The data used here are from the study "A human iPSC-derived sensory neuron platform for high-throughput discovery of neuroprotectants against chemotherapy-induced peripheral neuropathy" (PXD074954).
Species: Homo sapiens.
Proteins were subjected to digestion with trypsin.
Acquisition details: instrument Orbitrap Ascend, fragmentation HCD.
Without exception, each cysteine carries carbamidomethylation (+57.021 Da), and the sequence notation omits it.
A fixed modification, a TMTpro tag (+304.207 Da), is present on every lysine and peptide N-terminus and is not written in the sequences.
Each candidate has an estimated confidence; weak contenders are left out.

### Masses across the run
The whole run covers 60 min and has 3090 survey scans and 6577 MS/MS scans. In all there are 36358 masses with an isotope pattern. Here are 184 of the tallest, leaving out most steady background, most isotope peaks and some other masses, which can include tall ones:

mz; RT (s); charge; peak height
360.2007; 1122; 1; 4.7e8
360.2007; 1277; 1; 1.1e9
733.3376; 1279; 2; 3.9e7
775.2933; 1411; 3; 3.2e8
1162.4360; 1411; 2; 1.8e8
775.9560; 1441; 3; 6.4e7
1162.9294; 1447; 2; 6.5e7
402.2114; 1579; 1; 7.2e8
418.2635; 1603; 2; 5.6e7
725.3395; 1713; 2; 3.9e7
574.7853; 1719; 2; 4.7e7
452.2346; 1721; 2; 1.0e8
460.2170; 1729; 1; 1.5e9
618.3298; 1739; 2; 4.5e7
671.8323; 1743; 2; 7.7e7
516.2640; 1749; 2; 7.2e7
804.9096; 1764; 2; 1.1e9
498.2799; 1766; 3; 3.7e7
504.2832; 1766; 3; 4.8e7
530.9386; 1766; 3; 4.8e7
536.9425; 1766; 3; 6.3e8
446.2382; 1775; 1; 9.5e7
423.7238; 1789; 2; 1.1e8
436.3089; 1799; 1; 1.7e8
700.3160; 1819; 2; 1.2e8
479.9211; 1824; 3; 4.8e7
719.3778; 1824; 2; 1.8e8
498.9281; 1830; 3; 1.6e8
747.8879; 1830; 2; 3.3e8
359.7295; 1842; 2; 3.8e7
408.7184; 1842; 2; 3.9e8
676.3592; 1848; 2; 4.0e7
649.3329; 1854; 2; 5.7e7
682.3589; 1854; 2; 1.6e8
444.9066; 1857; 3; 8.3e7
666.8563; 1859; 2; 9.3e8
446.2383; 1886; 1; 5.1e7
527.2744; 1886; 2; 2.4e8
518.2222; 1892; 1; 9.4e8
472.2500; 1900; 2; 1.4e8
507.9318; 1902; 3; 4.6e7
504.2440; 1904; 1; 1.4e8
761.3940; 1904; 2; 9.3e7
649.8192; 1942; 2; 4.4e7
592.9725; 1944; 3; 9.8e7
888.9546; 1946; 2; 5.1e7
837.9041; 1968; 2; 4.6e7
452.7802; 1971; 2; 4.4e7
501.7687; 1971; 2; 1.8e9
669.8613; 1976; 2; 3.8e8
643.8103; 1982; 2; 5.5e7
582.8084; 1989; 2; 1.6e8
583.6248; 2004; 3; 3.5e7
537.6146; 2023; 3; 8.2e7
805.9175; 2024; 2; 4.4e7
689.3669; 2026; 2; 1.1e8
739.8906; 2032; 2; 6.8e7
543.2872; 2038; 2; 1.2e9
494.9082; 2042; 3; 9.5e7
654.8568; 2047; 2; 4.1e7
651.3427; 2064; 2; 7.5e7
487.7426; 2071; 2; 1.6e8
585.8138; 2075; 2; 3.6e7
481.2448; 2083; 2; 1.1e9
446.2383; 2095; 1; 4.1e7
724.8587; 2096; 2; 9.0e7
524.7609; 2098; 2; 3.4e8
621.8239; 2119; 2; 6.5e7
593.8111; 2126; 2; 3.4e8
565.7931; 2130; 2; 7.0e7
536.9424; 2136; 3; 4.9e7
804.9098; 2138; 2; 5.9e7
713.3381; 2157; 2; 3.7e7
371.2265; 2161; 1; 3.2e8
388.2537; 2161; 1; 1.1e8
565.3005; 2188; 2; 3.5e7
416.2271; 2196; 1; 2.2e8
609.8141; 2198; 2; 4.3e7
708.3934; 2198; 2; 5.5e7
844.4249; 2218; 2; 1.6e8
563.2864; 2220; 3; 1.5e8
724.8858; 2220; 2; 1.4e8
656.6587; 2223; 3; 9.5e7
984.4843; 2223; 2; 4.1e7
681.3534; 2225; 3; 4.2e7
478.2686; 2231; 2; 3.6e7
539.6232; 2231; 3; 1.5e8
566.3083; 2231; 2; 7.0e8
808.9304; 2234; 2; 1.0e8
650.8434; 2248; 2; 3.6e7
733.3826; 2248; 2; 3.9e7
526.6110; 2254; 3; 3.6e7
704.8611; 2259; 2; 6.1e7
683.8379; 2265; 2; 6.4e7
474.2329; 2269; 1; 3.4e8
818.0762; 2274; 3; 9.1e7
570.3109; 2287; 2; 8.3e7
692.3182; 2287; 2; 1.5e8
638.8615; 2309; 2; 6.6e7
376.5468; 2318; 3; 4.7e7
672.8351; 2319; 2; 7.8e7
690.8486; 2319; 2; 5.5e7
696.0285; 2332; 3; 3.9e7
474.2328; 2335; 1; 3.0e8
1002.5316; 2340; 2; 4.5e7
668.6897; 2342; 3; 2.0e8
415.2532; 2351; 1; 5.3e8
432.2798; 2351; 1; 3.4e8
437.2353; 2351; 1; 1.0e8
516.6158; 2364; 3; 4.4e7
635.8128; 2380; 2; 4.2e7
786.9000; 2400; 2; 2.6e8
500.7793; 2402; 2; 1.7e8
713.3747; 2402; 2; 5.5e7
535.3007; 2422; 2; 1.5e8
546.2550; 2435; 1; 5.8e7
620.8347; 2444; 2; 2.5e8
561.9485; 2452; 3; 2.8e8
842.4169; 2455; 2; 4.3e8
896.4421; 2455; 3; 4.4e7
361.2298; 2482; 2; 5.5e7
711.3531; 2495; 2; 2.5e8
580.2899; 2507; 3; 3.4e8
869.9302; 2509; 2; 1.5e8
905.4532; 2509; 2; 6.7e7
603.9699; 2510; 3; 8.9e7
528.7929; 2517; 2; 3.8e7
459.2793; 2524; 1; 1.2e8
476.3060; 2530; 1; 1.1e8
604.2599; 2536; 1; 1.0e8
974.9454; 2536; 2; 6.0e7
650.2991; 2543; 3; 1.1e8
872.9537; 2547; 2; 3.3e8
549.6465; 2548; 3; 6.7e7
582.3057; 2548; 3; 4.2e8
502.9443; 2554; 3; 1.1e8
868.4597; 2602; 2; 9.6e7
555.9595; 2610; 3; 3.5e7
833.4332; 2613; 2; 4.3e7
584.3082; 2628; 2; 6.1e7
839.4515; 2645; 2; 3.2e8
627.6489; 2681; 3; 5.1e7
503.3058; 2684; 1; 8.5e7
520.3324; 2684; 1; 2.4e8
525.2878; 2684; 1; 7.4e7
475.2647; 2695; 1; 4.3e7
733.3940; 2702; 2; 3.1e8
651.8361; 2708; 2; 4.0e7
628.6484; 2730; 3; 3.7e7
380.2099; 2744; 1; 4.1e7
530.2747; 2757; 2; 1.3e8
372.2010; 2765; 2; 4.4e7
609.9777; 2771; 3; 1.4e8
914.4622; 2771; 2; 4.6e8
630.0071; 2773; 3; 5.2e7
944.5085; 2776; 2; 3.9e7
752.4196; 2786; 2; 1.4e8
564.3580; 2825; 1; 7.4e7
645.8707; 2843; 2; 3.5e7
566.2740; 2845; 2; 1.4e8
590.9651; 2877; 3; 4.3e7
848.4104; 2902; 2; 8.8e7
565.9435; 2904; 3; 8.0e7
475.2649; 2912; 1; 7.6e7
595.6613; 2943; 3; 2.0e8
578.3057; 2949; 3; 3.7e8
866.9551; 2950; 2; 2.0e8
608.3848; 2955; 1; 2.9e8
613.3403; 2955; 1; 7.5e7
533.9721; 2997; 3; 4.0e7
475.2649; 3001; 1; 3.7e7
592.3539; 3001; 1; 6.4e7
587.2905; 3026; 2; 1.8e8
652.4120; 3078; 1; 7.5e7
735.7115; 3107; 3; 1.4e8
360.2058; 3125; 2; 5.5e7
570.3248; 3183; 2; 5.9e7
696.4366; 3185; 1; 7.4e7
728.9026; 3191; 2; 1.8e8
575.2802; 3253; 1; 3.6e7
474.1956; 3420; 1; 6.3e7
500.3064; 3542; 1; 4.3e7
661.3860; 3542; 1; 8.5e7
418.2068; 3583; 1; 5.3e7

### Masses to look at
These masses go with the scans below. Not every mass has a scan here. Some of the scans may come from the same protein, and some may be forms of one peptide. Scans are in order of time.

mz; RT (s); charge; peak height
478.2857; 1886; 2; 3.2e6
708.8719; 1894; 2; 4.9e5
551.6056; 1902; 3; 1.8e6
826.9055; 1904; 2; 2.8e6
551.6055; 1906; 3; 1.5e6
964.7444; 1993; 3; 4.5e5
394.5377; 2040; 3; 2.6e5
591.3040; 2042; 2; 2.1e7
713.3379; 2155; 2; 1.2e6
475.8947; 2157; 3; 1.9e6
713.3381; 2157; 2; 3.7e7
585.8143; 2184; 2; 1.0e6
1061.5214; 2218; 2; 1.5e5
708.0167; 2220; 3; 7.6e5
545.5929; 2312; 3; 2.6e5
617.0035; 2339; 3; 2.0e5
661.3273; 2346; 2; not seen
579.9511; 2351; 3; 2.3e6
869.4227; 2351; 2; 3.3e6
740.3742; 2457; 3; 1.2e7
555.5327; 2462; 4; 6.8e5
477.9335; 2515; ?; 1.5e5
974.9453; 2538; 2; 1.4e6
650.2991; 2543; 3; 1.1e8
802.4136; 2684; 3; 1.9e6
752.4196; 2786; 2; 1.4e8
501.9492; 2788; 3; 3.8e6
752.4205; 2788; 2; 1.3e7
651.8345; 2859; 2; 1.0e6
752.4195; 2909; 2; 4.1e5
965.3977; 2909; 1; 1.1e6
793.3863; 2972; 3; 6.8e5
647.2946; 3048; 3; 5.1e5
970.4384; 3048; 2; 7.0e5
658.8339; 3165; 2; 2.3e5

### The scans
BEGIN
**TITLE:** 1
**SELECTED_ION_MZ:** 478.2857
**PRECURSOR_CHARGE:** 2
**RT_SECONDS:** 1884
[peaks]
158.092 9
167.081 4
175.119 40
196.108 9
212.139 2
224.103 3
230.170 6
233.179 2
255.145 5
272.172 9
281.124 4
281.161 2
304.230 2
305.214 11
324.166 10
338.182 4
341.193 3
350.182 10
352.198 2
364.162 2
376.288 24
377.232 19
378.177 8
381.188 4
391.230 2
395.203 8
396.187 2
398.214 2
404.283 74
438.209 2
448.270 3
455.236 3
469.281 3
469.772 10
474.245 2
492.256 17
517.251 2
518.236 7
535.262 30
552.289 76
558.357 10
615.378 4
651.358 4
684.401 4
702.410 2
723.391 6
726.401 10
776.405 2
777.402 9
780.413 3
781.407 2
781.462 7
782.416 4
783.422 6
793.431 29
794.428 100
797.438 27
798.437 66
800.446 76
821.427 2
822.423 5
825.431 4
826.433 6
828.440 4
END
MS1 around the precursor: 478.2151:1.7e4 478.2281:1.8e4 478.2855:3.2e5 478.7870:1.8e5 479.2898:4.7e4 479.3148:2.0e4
Proposed peptides:
  VPGGS(-18.01)PR, 0.90
Assignments: 158.092 is y1-NH3, 175.119 is y1, 224.103 is GS(-18.01)P internal, 255.145 is y2-NH3, 272.172 is y2, 281.124 is PGGS(-18.01) internal, 305.214 is cleaved tag, 324.166 is y3-NH3, 341.193 is y3, 376.288 is a1, 378.177 is PGGS(-18.01)P internal, 381.188 is y4-NH3, 398.214 is y4, 404.283 is b1, 438.209 is y5-NH3, 455.236 is y5, 469.281 is parent-H2O^2, 469.772 is parent-NH3^2, 535.262 is y6-NH3, 552.289 is y6, 558.357 is b3, 615.378 is b4, 684.401 is b5

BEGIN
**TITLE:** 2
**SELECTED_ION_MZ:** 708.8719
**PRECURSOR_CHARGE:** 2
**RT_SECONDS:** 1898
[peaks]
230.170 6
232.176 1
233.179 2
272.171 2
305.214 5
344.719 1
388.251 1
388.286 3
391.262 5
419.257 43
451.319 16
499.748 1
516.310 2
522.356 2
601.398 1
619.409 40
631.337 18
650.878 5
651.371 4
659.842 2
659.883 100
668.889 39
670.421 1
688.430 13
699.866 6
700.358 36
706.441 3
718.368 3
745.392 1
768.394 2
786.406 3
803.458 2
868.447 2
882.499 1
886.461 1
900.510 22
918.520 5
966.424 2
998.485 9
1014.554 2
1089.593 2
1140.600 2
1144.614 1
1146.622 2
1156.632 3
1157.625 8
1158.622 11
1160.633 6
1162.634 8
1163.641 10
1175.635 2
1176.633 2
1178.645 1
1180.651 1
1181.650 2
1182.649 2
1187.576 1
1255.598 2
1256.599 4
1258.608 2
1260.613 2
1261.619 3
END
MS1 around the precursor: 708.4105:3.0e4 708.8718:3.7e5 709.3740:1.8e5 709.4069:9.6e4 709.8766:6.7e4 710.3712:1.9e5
Proposed peptides:
  NPDS(+79.97)PAK, 0.99
Assignments: 305.214 is cleaved tag, 344.719 is y4-H3PO4^2, 391.262 is a1, 419.257 is b1, 451.319 is y1, 499.748 is y6^2, 516.310 is b2, 522.356 is y2, 601.398 is y3-H2O, 619.409 is y3, 631.337 is b3, 659.883 is parent-H3PO4^2, 688.430 is y4-H3PO4, 699.866 is parent-H2O^2, 700.358 is parent-NH3^2, 768.394 is y4-H2O, 786.406 is y4, 803.458 is y5-H3PO4, 868.447 is b6-H3PO4, 900.510 is y6-H3PO4, 966.424 is b6, 998.485 is y6

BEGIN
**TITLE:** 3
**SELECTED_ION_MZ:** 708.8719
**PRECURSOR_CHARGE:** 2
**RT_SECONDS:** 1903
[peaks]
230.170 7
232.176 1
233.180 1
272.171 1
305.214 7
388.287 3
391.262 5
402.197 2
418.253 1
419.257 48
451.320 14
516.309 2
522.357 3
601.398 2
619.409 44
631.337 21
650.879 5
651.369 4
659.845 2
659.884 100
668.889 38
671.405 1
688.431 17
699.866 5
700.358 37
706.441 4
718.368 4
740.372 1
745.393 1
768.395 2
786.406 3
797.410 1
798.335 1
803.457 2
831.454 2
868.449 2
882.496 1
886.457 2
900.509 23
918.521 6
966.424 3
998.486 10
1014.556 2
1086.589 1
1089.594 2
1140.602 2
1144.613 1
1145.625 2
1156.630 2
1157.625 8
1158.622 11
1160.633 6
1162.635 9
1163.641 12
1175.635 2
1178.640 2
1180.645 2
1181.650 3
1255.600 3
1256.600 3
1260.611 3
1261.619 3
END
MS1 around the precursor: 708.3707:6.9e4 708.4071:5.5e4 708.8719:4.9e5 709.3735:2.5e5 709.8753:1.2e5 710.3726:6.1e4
Same precursor as scan 2 and at about the same time. Shared peaks include scan 2's b2, b3, b6, y1, y2, y3, y4 and y6.
Proposed peptides:
  NPDS(+79.97)PAK, 0.99
Assignments: 305.214 is cleaved tag, 391.262 is a1, 419.257 is b1, 451.320 is y1, 516.309 is b2, 522.357 is y2, 601.398 is y3-H2O, 619.409 is y3, 631.337 is b3, 659.884 is parent-H3PO4^2, 688.431 is y4-H3PO4, 699.866 is parent-H2O^2, 700.358 is parent-NH3^2, 768.395 is y4-H2O, 786.406 is y4, 797.410 is b5-H3PO4, 798.335 is b4, 803.457 is y5-H3PO4, 868.449 is b6-H3PO4, 900.509 is y6-H3PO4, 966.424 is b6, 998.486 is y6

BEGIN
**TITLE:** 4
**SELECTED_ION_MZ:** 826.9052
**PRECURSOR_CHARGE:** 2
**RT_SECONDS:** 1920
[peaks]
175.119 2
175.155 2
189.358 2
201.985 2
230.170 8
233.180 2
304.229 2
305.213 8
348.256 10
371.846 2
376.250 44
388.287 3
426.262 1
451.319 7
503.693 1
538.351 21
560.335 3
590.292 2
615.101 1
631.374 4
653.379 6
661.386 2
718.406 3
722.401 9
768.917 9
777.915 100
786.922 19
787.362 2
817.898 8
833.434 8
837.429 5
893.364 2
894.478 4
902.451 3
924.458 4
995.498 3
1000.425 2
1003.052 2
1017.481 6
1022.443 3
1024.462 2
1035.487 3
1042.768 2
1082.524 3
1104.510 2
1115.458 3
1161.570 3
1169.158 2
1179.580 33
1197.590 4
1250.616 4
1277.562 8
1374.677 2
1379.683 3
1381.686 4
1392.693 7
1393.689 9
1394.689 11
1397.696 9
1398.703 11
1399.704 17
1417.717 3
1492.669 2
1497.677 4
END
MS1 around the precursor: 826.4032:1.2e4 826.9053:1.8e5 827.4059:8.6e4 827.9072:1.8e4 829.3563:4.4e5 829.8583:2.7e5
Proposed peptides:
  APSASDS(+79.97)DSK, 0.99
Assignments: 305.213 is cleaved tag, 348.256 is a1, 376.250 is b1, 451.319 is y1, 538.351 is y2, 560.335 is b3, 590.292 is y9-H3PO4^2, 631.374 is b4, 653.379 is y3, 718.406 is b5, 722.401 is y4-H3PO4, 777.915 is parent-H3PO4^2, 817.898 is parent-H2O^2, 833.434 is b6, 837.429 is y5-H3PO4, 902.451 is b7-H3PO4, 924.458 is y6-H3PO4, 995.498 is y7-H3PO4, 1000.425 is b7, 1017.481 is b8-H3PO4, 1022.443 is y6, 1082.524 is y8-H3PO4, 1104.510 is b9-H3PO4, 1115.458 is b8, 1179.580 is y9-H3PO4, 1277.562 is y9

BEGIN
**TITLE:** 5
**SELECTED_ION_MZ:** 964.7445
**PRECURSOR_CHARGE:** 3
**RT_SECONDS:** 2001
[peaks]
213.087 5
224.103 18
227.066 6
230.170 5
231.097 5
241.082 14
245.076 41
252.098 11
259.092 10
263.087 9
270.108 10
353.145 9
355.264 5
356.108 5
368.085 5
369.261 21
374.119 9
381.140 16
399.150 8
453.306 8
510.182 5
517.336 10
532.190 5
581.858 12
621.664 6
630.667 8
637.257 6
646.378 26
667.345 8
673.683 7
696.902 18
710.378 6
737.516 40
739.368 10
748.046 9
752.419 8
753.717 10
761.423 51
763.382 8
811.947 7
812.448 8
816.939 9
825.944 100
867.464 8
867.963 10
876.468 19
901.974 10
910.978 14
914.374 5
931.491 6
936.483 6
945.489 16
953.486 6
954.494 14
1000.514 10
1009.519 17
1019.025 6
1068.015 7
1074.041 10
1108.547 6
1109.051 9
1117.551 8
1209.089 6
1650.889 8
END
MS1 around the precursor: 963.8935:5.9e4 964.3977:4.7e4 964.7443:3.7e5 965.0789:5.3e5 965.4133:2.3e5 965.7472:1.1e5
Proposed peptides:
  KPAQEETEETS(+79.97)SQES(+79.97)AEED, 0.70
  KPAQEETEET(+79.97)SSQES(+79.97)AEED, 0.20
  KPAQEETEETSS(+79.97)QES(+79.97)AEED, 0.05
Too few site-determining ions to place the modification firmly.
Assignments, assuming the first: 213.087 is ET-H2O internal, 231.097 is ET internal, 241.082 is EE-H2O internal, 245.076 is y2-H2O, 259.092 is EE internal, 263.087 is y2, 368.085 is ES(+79.97)A internal, 369.261 is b1^2, 374.119 is y3-H2O, 453.306 is b3^2, 517.336 is b4^2, 532.190 is y5-H3PO4, 581.858 is b5^2, 646.378 is b6^2, 696.902 is b7^2, 737.516 is b1, 752.419 is b8-H2O^2, 761.423 is b8^2, 816.939 is b9-H2O^2, 825.944 is b9^2, 867.464 is b10-H2O^2, 867.963 is b10-NH3^2, 876.468 is b10^2, 910.978 is b11-H3PO4^2, 954.494 is b12-H3PO4^2, 1650.889 is b9

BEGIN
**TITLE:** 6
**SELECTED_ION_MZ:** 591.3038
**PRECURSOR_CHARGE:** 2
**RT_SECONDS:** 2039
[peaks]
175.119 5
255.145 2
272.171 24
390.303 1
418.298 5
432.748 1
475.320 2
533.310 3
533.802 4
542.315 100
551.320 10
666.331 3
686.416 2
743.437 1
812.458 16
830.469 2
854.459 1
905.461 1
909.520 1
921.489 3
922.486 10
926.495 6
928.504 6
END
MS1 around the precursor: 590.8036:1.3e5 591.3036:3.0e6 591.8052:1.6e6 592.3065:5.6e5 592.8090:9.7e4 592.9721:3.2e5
Proposed peptides:
  LGPNGS(+79.97)PR, 0.99
Assignments: 175.119 is y1, 255.145 is y2-NH3, 272.171 is y2, 390.303 is a1, 418.298 is b1, 475.320 is b2, 542.315 is parent-H3PO4^2, 666.331 is y7-H3PO4, 686.416 is b4, 743.437 is b5, 812.458 is b6-H3PO4

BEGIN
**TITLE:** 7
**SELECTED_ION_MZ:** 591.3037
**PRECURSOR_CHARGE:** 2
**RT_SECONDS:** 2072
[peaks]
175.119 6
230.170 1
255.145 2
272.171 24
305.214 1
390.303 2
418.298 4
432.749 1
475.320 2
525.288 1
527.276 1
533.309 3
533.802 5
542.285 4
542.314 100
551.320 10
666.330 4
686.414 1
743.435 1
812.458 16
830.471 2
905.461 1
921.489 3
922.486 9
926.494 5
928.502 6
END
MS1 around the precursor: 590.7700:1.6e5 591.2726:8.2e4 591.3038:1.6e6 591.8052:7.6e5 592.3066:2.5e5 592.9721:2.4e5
The same precursor as scan 6. Recurring here: that scan's b1, b2, b4, b5, y1 and y2.
Proposed peptides:
  LGPNGS(+79.97)PR, 0.99
Assignments: 175.119 is y1, 255.145 is y2-NH3, 272.171 is y2, 305.214 is cleaved tag, 390.303 is a1, 418.298 is b1, 475.320 is b2, 542.314 is parent-H3PO4^2, 666.330 is y7-H3PO4, 686.414 is b4, 743.435 is b5, 812.458 is b6-H3PO4

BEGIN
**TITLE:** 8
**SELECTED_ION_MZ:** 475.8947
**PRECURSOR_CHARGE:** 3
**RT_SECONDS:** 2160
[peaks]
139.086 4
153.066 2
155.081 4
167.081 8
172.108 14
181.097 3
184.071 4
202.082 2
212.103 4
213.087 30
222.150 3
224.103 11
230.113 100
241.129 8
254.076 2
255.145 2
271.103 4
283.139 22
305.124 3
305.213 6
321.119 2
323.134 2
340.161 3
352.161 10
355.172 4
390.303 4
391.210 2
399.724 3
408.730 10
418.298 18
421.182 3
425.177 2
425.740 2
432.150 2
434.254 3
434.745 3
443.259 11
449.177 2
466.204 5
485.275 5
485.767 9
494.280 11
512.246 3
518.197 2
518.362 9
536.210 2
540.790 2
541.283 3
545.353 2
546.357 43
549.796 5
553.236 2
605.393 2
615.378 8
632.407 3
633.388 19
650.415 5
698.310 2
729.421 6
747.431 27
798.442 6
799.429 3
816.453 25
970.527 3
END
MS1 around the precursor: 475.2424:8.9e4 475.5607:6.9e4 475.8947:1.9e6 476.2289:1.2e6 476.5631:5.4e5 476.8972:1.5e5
Proposed peptides:
  LGASNS(+79.97)PGQPN, 0.99
Assignments: 155.081 is PG internal, 184.071 is SN-H2O internal, 202.082 is SN internal, 212.103 is y2-H2O, 213.087 is y2-NH3, 230.113 is y2, 283.139 is PGQ internal, 305.213 is cleaved tag, 340.161 is y3-H2O, 390.303 is a1, 418.298 is b1, 512.246 is y5, 518.362 is a3, 546.357 is b3, 605.393 is a4, 615.378 is b4-H2O, 633.388 is b4, 729.421 is b5-H2O, 747.431 is b5, 816.453 is b6-H3PO4, 970.527 is b8-H3PO4

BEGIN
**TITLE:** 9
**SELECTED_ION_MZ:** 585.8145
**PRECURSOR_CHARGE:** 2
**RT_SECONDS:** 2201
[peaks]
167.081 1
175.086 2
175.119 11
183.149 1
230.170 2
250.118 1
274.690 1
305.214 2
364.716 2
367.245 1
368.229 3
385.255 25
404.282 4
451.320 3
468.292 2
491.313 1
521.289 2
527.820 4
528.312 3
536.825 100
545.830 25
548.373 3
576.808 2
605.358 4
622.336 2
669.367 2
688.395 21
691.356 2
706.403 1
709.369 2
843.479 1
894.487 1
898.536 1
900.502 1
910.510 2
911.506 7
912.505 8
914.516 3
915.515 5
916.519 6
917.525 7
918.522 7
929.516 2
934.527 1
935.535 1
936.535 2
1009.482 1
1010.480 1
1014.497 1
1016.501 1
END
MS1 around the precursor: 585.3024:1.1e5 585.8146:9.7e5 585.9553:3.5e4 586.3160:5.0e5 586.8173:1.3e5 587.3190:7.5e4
Proposed peptides:
  VSNT(+79.97)PLR, 0.98
Assignments: 175.119 is y1, 305.214 is cleaved tag, 367.245 is y3-H2O, 368.229 is y3-NH3, 385.255 is y3, 404.282 is b1, 468.292 is y4-H3PO4, 491.313 is b2, 536.825 is parent-H3PO4^2, 576.808 is parent-H2O^2, 605.358 is b3, 669.367 is y6-H3PO4, 688.395 is b4-H3PO4, 898.536 is b6-H3PO4

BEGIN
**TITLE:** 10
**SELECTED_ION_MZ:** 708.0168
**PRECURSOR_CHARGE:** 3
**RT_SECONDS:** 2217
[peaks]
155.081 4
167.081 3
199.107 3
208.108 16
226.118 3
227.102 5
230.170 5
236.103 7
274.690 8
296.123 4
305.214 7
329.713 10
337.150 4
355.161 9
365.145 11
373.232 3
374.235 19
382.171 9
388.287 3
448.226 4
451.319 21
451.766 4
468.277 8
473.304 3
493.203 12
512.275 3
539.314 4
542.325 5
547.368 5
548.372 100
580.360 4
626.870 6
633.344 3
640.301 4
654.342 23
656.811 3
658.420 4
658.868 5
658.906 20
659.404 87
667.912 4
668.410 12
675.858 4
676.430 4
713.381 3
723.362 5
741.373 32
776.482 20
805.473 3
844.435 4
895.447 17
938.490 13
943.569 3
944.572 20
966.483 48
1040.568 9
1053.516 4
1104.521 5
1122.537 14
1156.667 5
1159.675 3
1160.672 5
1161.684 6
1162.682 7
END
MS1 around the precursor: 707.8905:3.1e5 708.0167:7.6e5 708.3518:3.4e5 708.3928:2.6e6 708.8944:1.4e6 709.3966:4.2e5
Proposed peptides:
  YADSPGASS(+79.97)PEQPK, 0.98
Assignments: 155.081 is PG internal, 199.107 is PE-CO internal, 226.118 is QP internal, 227.102 is PE internal, 274.690 is y2^2, 305.214 is cleaved tag, 337.150 is PEQ-H2O internal, 355.161 is PEQ internal, 451.319 is y1, 451.766 is y5^2, 468.277 is b1, 539.314 is b2, 548.372 is y2, 654.342 is b3, 658.420 is y3-H2O, 659.404 is y3-NH3, 676.430 is y3, 713.381 is a4, 723.362 is b4-H2O, 741.373 is b4, 805.473 is y4, 895.447 is b6, 938.490 is a7, 966.483 is b7, 1053.516 is b8, 1122.537 is b9-H3PO4

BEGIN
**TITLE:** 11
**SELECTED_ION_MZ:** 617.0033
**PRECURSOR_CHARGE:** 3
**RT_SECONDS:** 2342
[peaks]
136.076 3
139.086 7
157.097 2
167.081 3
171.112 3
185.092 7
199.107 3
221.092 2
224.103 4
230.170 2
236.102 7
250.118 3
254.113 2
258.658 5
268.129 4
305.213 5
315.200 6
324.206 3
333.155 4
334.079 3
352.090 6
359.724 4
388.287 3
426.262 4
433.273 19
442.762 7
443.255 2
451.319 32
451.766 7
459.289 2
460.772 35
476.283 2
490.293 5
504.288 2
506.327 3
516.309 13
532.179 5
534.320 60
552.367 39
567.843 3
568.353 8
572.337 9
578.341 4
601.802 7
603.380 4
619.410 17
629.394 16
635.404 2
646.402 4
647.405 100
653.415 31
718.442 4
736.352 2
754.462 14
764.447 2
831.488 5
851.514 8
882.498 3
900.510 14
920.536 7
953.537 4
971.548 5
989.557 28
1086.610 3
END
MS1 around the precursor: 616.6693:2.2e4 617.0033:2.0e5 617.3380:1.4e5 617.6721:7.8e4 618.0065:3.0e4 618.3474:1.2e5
Proposed peptides:
  QTLPSS(+79.97)PTTTK, 0.99
Assignments: 157.097 is PS-CO internal, 167.081 is PS-H2O internal, 171.112 is PT-CO internal, 185.092 is PS internal, 199.107 is PT internal, 305.213 is cleaved tag, 334.079 is PSS(+79.97)-H2O internal, 352.090 is PSS(+79.97) internal, 426.262 is y5^2, 433.273 is b1, 451.319 is y1, 460.772 is y6-H3PO4^2, 504.288 is y7-H3PO4^2, 506.327 is a2, 516.309 is b2-H2O, 534.320 is b2, 552.367 is y2, 601.802 is y8^2, 619.410 is a3, 629.394 is b3-H2O, 635.404 is y3-H2O, 647.405 is b3, 653.415 is y3, 754.462 is y4, 831.488 is b5, 851.514 is y5, 900.510 is b6-H3PO4, 920.536 is y6-H3PO4

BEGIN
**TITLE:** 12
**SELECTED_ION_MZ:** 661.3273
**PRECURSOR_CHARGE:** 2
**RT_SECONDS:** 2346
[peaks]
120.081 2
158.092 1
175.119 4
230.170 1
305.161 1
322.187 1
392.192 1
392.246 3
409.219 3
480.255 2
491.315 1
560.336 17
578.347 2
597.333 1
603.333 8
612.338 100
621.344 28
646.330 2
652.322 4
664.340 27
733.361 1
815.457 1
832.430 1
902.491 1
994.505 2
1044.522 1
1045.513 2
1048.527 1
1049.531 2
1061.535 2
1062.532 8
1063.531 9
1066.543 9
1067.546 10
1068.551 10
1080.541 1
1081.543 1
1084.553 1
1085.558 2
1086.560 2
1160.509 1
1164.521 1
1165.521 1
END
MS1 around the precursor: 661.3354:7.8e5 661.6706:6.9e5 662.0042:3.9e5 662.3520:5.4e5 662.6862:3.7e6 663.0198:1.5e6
Proposed peptides:
  SVS(+79.97)PSASFR, 0.98
Assignments: 120.081 is imm. F, 158.092 is y1-NH3, 175.119 is y1, 305.161 is y2-NH3, 322.187 is y2, 392.192 is y3-NH3, 392.246 is b1, 409.219 is y3, 480.255 is y4, 491.315 is b2, 560.336 is b3-H3PO4, 612.338 is parent-H3PO4^2, 646.330 is y6-H2O, 652.322 is parent-H2O^2, 664.340 is y6, 733.361 is y7-H3PO4, 815.457 is b6-H3PO4, 832.430 is y8-H3PO4, 902.491 is b7-H3PO4

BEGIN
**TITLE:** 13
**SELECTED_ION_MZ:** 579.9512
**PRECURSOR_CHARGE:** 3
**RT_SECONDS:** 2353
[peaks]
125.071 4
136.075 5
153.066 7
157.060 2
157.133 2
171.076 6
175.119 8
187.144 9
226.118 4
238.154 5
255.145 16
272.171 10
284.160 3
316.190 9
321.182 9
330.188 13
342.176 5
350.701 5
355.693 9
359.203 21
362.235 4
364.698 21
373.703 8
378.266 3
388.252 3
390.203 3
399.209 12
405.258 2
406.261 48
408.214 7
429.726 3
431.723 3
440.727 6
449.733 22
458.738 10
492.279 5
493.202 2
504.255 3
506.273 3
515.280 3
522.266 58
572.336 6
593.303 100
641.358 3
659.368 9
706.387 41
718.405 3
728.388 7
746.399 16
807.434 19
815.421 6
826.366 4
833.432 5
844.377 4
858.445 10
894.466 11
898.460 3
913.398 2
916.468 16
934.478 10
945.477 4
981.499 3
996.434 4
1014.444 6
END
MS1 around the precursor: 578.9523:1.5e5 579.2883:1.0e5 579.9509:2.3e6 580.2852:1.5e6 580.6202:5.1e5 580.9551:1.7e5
Proposed peptides:
  TPS(+79.97)SSSTLAYSPR, 0.75
  TPSS(+79.97)SSTLAYSPR, 0.20
Too few site-determining ions to place the modification firmly.
Assignments, assuming the first: 136.075 is imm. Y, 175.119 is y1, 255.145 is y2-NH3, 272.171 is y2, 342.176 is y3-NH3, 359.203 is y3, 378.266 is a1, 406.261 is b1, 504.255 is y4-H2O, 522.266 is y4, 572.336 is b3-H3PO4, 593.303 is y5, 659.368 is b4-H3PO4, 706.387 is y6, 746.399 is b5-H3PO4, 807.434 is y7, 826.366 is b5-H2O, 833.432 is b6-H3PO4, 844.377 is b5, 894.466 is y8, 913.398 is b6-H2O, 934.478 is b7-H3PO4, 981.499 is y9, 1014.444 is b7-H2O

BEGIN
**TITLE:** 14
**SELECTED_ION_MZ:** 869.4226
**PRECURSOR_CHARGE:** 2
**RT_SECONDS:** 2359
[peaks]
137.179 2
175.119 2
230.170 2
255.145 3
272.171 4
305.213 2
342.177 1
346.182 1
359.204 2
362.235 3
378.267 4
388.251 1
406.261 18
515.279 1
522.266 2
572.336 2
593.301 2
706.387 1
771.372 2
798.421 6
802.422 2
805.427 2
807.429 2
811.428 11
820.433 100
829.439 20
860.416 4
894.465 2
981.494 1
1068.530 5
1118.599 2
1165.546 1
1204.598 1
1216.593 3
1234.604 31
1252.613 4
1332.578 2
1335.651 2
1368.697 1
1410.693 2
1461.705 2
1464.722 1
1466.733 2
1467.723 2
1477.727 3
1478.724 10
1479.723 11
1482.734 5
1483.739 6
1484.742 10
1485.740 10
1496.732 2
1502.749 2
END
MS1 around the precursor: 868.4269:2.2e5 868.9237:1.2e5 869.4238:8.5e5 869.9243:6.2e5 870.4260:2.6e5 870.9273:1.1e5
Proposed peptides:
  TPS(+79.97)SSSTLAYSPR, 0.95
Assignments: 175.119 is y1, 255.145 is y2-NH3, 272.171 is y2, 305.213 is cleaved tag, 342.177 is y3-NH3, 359.204 is y3, 378.267 is a1, 406.261 is b1, 522.266 is y4, 572.336 is b3-H3PO4, 593.301 is y5, 706.387 is y6, 807.429 is y7, 820.433 is parent-H3PO4^2, 860.416 is parent-H2O^2, 894.465 is y8, 981.494 is y9, 1068.530 is y10, 1118.599 is b9-H3PO4, 1234.604 is y12-H3PO4, 1332.578 is y12, 1368.697 is b11-H3PO4

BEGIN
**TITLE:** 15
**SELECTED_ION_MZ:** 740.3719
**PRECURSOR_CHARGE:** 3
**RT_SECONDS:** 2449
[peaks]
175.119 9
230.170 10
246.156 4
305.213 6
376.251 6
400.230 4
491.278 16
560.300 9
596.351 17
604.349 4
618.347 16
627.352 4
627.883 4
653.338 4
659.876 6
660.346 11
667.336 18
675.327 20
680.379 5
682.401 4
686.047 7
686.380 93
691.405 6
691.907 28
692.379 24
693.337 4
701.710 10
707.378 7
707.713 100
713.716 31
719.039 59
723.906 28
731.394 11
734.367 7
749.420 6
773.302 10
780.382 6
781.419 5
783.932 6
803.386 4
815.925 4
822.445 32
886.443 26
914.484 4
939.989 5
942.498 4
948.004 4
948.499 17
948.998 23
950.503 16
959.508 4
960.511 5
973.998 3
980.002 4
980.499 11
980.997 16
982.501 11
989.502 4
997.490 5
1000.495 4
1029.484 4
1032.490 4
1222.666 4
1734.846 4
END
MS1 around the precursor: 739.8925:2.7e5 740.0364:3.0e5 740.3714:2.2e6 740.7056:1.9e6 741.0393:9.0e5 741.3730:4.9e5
Proposed peptides:
  ADS(+79.97)DGAKPEPVAM(+15.99)AR, 0.99
Assignments: 175.119 is y1, 246.156 is y2, 305.213 is cleaved tag, 376.251 is b1, 400.230 is y4-CH4SO, 491.278 is b2, 560.300 is b3-H3PO4, 596.351 is y6-CH4SO, 618.347 is b7-H3PO4^2, 659.876 is y9^2, 660.346 is y6, 667.336 is b7^2, 675.327 is b4-H3PO4, 691.907 is y11-CH4SO^2, 707.713 is parent-H3PO4^3, 719.039 is parent-CH4SO^3, 723.906 is y11^2, 731.394 is b9-H3PO4^2, 734.367 is parent-H2O^3, 749.420 is y12-CH4SO^2, 773.302 is b4, 780.382 is b9^2, 781.419 is y12^2, 803.386 is b6-H3PO4, 815.925 is y13-H3PO4^2, 822.445 is y8-CH4SO, 886.443 is y8

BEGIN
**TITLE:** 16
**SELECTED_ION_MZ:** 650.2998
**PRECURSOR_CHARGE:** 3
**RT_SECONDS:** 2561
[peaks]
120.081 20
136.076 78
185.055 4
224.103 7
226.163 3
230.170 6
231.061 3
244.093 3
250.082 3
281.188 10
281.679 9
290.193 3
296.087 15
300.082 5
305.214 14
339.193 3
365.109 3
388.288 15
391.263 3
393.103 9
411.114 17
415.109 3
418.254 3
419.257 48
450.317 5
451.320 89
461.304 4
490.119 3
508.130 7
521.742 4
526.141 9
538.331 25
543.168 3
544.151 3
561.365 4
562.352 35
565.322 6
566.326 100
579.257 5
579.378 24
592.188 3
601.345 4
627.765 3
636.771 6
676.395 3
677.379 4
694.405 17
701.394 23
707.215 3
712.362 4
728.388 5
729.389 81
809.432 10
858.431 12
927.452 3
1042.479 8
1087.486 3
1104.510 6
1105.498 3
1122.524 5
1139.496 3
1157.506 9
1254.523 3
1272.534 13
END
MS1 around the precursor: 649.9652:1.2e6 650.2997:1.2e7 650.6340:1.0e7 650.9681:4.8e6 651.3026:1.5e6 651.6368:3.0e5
Proposed peptides:
  NFYES(+79.97)DDDQK, 0.99
Assignments: 120.081 is imm. F, 136.076 is imm. Y, 226.163 is y1^2, 231.061 is DD internal, 244.093 is DQ internal, 281.679 is y2-NH3^2, 290.193 is y2^2, 305.214 is cleaved tag, 339.193 is y3-NH3^2, 391.263 is a1, 419.257 is b1, 451.320 is y1, 538.331 is a2, 561.365 is y2-H2O, 562.352 is y2-NH3, 566.326 is b2, 579.378 is y2, 676.395 is y3-H2O, 677.379 is y3-NH3, 694.405 is y3, 701.394 is a3, 712.362 is b3-NH3, 729.389 is b3, 809.432 is y4, 858.431 is b4, 927.452 is b5-H3PO4, 1042.479 is b6-H3PO4, 1122.524 is y7-H3PO4, 1157.506 is b7-H3PO4, 1272.534 is b8-H3PO4

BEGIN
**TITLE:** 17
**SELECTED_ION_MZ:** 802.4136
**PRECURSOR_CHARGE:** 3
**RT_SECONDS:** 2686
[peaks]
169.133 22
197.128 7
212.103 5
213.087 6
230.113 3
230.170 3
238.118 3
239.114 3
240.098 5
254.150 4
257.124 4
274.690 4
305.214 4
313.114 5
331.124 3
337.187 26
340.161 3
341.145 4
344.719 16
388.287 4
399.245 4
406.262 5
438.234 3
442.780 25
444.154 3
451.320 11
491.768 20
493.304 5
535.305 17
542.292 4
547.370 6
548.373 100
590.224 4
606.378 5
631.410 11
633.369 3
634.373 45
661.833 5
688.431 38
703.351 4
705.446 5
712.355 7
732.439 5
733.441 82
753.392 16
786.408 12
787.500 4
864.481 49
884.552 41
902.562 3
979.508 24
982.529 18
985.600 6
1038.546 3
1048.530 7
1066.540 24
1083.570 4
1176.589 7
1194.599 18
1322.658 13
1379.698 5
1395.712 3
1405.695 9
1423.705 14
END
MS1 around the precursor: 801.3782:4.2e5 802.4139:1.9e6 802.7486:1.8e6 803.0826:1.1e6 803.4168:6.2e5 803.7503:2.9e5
Proposed peptides:
  TEVVMN(+0.98)SQQTPVGT(+79.97)PK, 0.90
Assignments: 169.133 is PV-CO internal, 197.128 is PV internal, 212.103 is QT-H2O internal, 230.113 is QT internal, 254.150 is PVG internal, 257.124 is QQ internal, 274.690 is y2^2, 305.214 is cleaved tag, 313.114 is N(+0.98)SQ-H2O internal, 331.124 is N(+0.98)SQ internal, 344.719 is y4-H3PO4^2, 406.262 is b1, 442.780 is y6-H3PO4^2, 451.320 is y1, 491.768 is y6^2, 493.304 is y7-H3PO4^2, 535.305 is b2, 542.292 is y7^2, 548.373 is y2, 606.378 is a3, 631.410 is y3-H3PO4, 634.373 is b3, 661.833 is y9-NH3^2, 688.431 is y4-H3PO4, 705.446 is a4, 712.355 is y3-NH3, 733.441 is b4, 786.408 is y4, 787.500 is y5-H3PO4, 864.481 is b5, 884.552 is y6-H3PO4, 979.508 is b6, 982.529 is y6, 985.600 is y7-H3PO4, 1038.546 is a7, 1048.530 is b7-H2O, 1066.540 is b7, 1083.570 is y7, 1176.589 is b8-H2O, 1194.599 is b8, 1322.658 is b9, 1395.712 is a10, 1405.695 is b10-H2O, 1423.705 is b10

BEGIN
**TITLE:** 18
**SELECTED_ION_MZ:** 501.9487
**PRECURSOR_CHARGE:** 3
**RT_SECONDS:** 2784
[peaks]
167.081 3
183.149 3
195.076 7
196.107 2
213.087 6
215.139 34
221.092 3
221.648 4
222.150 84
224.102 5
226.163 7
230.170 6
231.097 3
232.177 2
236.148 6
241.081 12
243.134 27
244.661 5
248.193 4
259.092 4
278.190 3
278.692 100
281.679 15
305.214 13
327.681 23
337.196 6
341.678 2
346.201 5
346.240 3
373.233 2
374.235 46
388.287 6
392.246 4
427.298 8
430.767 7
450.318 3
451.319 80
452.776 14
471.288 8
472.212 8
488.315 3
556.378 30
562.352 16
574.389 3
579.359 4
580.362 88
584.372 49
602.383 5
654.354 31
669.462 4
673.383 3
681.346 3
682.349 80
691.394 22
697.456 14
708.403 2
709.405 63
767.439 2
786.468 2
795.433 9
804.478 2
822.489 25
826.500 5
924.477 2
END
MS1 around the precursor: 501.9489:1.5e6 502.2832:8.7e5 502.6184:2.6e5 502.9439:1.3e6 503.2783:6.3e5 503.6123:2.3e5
Proposed peptides:
  S(+79.97)PILEEK, 0.99
Assignments: 215.139 is LE-CO internal, 226.163 is y1^2, 231.097 is EE-CO internal, 241.081 is EE-H2O internal, 243.134 is LE internal, 259.092 is EE internal, 281.679 is y2-H2O^2, 305.214 is cleaved tag, 346.201 is y3-H2O^2, 451.319 is y1, 471.288 is b2-H3PO4, 472.212 is b1, 562.352 is y2-H2O, 580.362 is y2, 584.372 is b3-H3PO4, 654.354 is a3, 682.349 is b3, 691.394 is y3-H2O, 697.456 is b4-H3PO4, 709.405 is y3, 767.439 is a4, 795.433 is b4, 804.478 is y4-H2O, 822.489 is y4, 826.500 is b5-H3PO4, 924.477 is b5

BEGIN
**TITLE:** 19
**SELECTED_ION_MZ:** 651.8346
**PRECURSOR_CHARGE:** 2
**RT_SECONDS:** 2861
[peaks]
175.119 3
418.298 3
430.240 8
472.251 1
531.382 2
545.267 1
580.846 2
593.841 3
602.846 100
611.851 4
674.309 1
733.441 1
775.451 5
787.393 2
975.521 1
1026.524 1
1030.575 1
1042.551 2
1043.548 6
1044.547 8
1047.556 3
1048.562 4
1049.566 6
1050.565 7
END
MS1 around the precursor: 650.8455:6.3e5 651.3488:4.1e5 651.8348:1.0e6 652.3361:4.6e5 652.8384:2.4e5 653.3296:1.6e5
Proposed peptides:
  LLEDSVS(+79.97)R, 0.55
  LLEDS(+79.97)VSR, 0.40
Too few site-determining ions to place the modification firmly.
Assignments, assuming the first: 175.119 is y1, 418.298 is b1, 430.240 is y4-H3PO4, 531.382 is b2, 545.267 is y5-H3PO4, 602.846 is parent-H3PO4^2, 674.309 is y6-H3PO4, 775.451 is b4, 787.393 is y7-H3PO4, 1030.575 is b7-H3PO4

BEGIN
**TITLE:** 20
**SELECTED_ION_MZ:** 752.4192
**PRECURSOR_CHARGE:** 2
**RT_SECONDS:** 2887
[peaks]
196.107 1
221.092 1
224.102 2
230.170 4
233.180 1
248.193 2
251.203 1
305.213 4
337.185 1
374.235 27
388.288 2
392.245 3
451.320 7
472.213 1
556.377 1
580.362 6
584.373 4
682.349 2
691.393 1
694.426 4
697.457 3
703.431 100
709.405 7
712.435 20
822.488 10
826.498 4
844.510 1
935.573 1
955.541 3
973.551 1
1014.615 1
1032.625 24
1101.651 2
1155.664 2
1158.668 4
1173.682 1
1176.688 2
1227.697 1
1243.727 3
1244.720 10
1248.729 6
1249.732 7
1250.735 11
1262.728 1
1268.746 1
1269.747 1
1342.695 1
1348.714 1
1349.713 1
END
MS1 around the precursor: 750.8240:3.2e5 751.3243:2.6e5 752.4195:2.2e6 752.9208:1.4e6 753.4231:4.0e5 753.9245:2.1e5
Same neutral mass as scan 18, in a different charge state, but 2 min later. Shared peaks include that scan's b1, b3, y1, y2, y3 and y4.
Proposed peptides:
  S(+79.97)PILEEK, 0.99
Assignments: 305.213 is cleaved tag, 451.320 is y1, 472.213 is b1, 580.362 is y2, 584.373 is b3-H3PO4, 682.349 is b3, 691.393 is y3-H2O, 697.457 is b4-H3PO4, 703.431 is parent-H3PO4^2, 709.405 is y3, 822.488 is y4, 826.498 is b5-H3PO4, 935.573 is y5, 955.541 is b6-H3PO4, 1014.615 is y6-H2O, 1032.625 is y6

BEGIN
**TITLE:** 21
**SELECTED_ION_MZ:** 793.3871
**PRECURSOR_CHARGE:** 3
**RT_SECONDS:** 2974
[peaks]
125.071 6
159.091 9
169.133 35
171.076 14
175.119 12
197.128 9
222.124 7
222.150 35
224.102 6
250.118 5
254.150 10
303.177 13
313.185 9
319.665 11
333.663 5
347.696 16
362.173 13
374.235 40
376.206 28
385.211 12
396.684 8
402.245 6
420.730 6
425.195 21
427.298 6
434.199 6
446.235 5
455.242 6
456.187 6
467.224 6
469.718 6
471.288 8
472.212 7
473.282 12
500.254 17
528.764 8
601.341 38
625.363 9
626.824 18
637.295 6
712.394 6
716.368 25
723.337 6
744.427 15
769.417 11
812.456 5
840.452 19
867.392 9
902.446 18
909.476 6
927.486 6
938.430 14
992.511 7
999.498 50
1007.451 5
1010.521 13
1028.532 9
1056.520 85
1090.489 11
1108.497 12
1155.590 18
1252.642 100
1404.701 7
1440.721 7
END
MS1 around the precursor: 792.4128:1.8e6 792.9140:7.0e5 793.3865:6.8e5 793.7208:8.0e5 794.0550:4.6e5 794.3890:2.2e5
Proposed peptides:
  S(+79.97)PPGSGASTPVGPWDQAVQR, 0.99
Assignments: 159.091 is imm. W, 169.133 is PV-CO internal, 175.119 is y1, 197.128 is PV internal, 254.150 is PVG internal, 303.177 is y2, 402.245 is y3, 456.187 is GPWD internal, 467.224 is PPGSGA internal, 471.288 is b2-H3PO4, 472.212 is b1, 473.282 is y4, 500.254 is y8^2, 528.764 is y9^2, 601.341 is y5, 625.363 is b4-H3PO4, 626.824 is y11^2, 712.394 is b5-H3PO4, 716.368 is y6, 723.337 is b4, 769.417 is b6-H3PO4, 840.452 is b7-H3PO4, 867.392 is b6, 902.446 is y7, 927.486 is b8-H3PO4, 938.430 is b7, 999.498 is y8, 1007.451 is b8-H2O, 1028.532 is b9-H3PO4, 1056.520 is y9, 1108.497 is b9-H2O, 1155.590 is y10, 1252.642 is y11, 1440.721 is y13

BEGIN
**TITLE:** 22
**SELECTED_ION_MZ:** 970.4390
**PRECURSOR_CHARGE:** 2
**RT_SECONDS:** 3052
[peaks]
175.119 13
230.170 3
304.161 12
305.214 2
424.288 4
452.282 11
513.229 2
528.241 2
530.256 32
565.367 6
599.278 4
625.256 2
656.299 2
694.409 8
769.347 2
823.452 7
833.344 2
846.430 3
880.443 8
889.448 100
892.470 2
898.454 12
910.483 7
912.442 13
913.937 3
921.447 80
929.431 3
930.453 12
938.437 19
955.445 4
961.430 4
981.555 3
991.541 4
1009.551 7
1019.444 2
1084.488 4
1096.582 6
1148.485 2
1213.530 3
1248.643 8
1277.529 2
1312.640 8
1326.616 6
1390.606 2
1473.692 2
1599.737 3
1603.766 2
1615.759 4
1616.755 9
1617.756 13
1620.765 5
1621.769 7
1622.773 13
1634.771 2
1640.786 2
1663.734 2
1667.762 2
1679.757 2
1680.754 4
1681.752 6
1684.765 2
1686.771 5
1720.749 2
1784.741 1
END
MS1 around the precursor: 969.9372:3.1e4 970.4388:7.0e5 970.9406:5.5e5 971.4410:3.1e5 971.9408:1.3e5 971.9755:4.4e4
Proposed peptides:
  FLEESVSM(+15.99)S(+79.97)PEER, 0.99
Assignments: 175.119 is y1, 304.161 is y2, 305.214 is cleaved tag, 424.288 is a1, 452.282 is b1, 513.229 is y4-NH3, 530.256 is y4, 565.367 is b2, 599.278 is y5-H3PO4, 694.409 is b3, 823.452 is b4, 833.344 is y7-H3PO4, 892.470 is b5-H2O, 910.483 is b5, 921.447 is parent-H3PO4^2, 938.437 is parent-CH4SO^2, 961.430 is parent-H2O^2, 981.555 is a6, 991.541 is b6-H2O, 1009.551 is b6, 1019.444 is y9-H3PO4, 1096.582 is b7, 1148.485 is y10-H3PO4, 1277.529 is y11-H3PO4, 1312.640 is b9-H3PO4, 1390.606 is y12-H3PO4

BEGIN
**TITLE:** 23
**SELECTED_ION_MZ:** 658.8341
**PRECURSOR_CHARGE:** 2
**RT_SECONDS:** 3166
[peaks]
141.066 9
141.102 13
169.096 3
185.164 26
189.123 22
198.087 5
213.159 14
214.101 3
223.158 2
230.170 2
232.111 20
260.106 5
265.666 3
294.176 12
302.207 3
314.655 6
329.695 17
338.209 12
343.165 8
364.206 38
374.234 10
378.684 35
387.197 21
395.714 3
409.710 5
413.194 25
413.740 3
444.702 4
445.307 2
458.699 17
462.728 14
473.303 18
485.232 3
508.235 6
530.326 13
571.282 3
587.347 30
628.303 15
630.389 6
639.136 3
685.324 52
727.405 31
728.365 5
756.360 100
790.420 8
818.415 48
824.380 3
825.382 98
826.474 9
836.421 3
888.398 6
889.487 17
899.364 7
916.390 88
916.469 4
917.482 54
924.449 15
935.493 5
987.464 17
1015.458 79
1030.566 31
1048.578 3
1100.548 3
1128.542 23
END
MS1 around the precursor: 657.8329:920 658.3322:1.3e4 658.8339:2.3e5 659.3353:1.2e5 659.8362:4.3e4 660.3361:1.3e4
Proposed peptides:
  S(+79.97)VGGACVLVA, 0.99
Assignments: 185.164 is VL-CO internal, 189.123 is y2, 213.159 is VL internal, 232.111 is CV-CO internal, 260.106 is CV internal, 302.207 is y3, 473.303 is b2-H3PO4, 530.326 is b3-H3PO4, 571.282 is b2, 587.347 is b4-H3PO4, 628.303 is b3, 685.324 is b4, 728.365 is a5, 756.360 is b5, 818.415 is b6-H3PO4, 888.398 is a6, 916.390 is b6, 917.482 is b7-H3PO4, 987.464 is a7, 1015.458 is b7, 1030.566 is b8-H3PO4, 1100.548 is a8, 1128.542 is b8

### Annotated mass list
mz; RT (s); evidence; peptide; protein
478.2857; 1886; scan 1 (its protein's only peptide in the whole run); VPGGS(-18.01)PR; DYNC1LI1 (or a close relative) (rests on one peptide)
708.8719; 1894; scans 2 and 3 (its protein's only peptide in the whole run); NPDS(+79.97)PAK; MRPS15 (rests on one peptide)
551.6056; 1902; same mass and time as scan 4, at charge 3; APSASDS(+79.97)DSK; HDGFL2
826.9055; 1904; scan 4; APSASDS(+79.97)DSK; HDGFL2
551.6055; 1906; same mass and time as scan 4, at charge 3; APSASDS(+79.97)DSK; HDGFL2
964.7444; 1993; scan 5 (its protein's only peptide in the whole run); KPAQEETEETS(+79.97)SQES(+79.97)AEED (site uncertain); HMGA2 (rests on one peptide)
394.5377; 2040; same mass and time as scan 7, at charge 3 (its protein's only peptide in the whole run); LGPNGS(+79.97)PR; NEK1 (rests on one peptide)
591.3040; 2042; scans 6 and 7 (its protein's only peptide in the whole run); LGPNGS(+79.97)PR; NEK1 (rests on one peptide)
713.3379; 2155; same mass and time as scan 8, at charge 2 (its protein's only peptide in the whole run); LGASNS(+79.97)PGQPN; RBM25 (rests on one peptide)
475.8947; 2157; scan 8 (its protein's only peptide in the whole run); LGASNS(+79.97)PGQPN; RBM25 (rests on one peptide)
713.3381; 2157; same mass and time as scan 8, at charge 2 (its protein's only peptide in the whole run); LGASNS(+79.97)PGQPN; RBM25 (rests on one peptide)
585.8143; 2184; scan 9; VSNT(+79.97)PLR; PALM
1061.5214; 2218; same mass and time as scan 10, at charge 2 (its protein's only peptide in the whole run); YADSPGASS(+79.97)PEQPK; ELF1 (rests on one peptide)
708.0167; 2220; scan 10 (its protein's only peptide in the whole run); YADSPGASS(+79.97)PEQPK; ELF1 (rests on one peptide)
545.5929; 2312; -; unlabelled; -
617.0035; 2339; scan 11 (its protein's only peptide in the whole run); QTLPSS(+79.97)PTTTK; NOVA1 (rests on one peptide)
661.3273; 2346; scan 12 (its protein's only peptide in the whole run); SVS(+79.97)PSASFR; TLE4 (rests on one peptide)
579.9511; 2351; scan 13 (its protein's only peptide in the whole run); TPS(+79.97)SSSTLAYSPR (site uncertain); TRAF7 (rests on one peptide)
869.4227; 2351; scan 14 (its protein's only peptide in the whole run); TPS(+79.97)SSSTLAYSPR; TRAF7 (rests on one peptide)
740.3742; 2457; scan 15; ADS(+79.97)DGAKPEPVAM(+15.99)AR; HDGFL2
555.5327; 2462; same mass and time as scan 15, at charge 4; ADS(+79.97)DGAKPEPVAM(+15.99)AR; HDGFL2
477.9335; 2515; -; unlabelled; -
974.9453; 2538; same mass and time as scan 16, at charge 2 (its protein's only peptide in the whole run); NFYES(+79.97)DDDQK; AP3B1 (rests on one peptide)
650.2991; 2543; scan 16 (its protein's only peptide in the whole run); NFYES(+79.97)DDDQK; AP3B1 (rests on one peptide)
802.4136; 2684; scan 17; TEVVMN(+0.98)SQQTPVGT(+79.97)PK; PALM
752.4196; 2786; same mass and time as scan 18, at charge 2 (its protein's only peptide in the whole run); S(+79.97)PILEEK; BPTF (rests on one peptide)
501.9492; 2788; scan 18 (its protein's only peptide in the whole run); S(+79.97)PILEEK; BPTF (rests on one peptide)
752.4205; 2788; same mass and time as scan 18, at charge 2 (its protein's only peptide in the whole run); S(+79.97)PILEEK; BPTF (rests on one peptide)
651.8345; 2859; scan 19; LLEDSVS(+79.97)R (site uncertain); PALM
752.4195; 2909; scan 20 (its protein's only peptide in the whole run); S(+79.97)PILEEK; BPTF (rests on one peptide)
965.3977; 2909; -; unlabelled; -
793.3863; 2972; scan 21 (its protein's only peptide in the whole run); S(+79.97)PPGSGASTPVGPWDQAVQR; SSH3 (rests on one peptide)
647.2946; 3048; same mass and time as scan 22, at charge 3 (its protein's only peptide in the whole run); FLEESVSM(+15.99)S(+79.97)PEER; UCHL3 (rests on one peptide)
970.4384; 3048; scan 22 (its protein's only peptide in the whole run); FLEESVSM(+15.99)S(+79.97)PEER; UCHL3 (rests on one peptide)
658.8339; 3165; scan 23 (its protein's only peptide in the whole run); S(+79.97)VGGACVLVA; RPL27A (rests on one peptide)

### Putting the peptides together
- Scans 4 and 15: 2 peptides of Hepatoma-derived growth factor-related protein 2 (HDGFL2, Q7Z4V5). These scans cover residues 228-252 of its 671 residues.
- Scans 9, 17 and 19: 3 peptides of Paralemmin-1 (PALM, O75781). These scans cover residues 83-90, 132-147 and 151-157 of its 387 residues.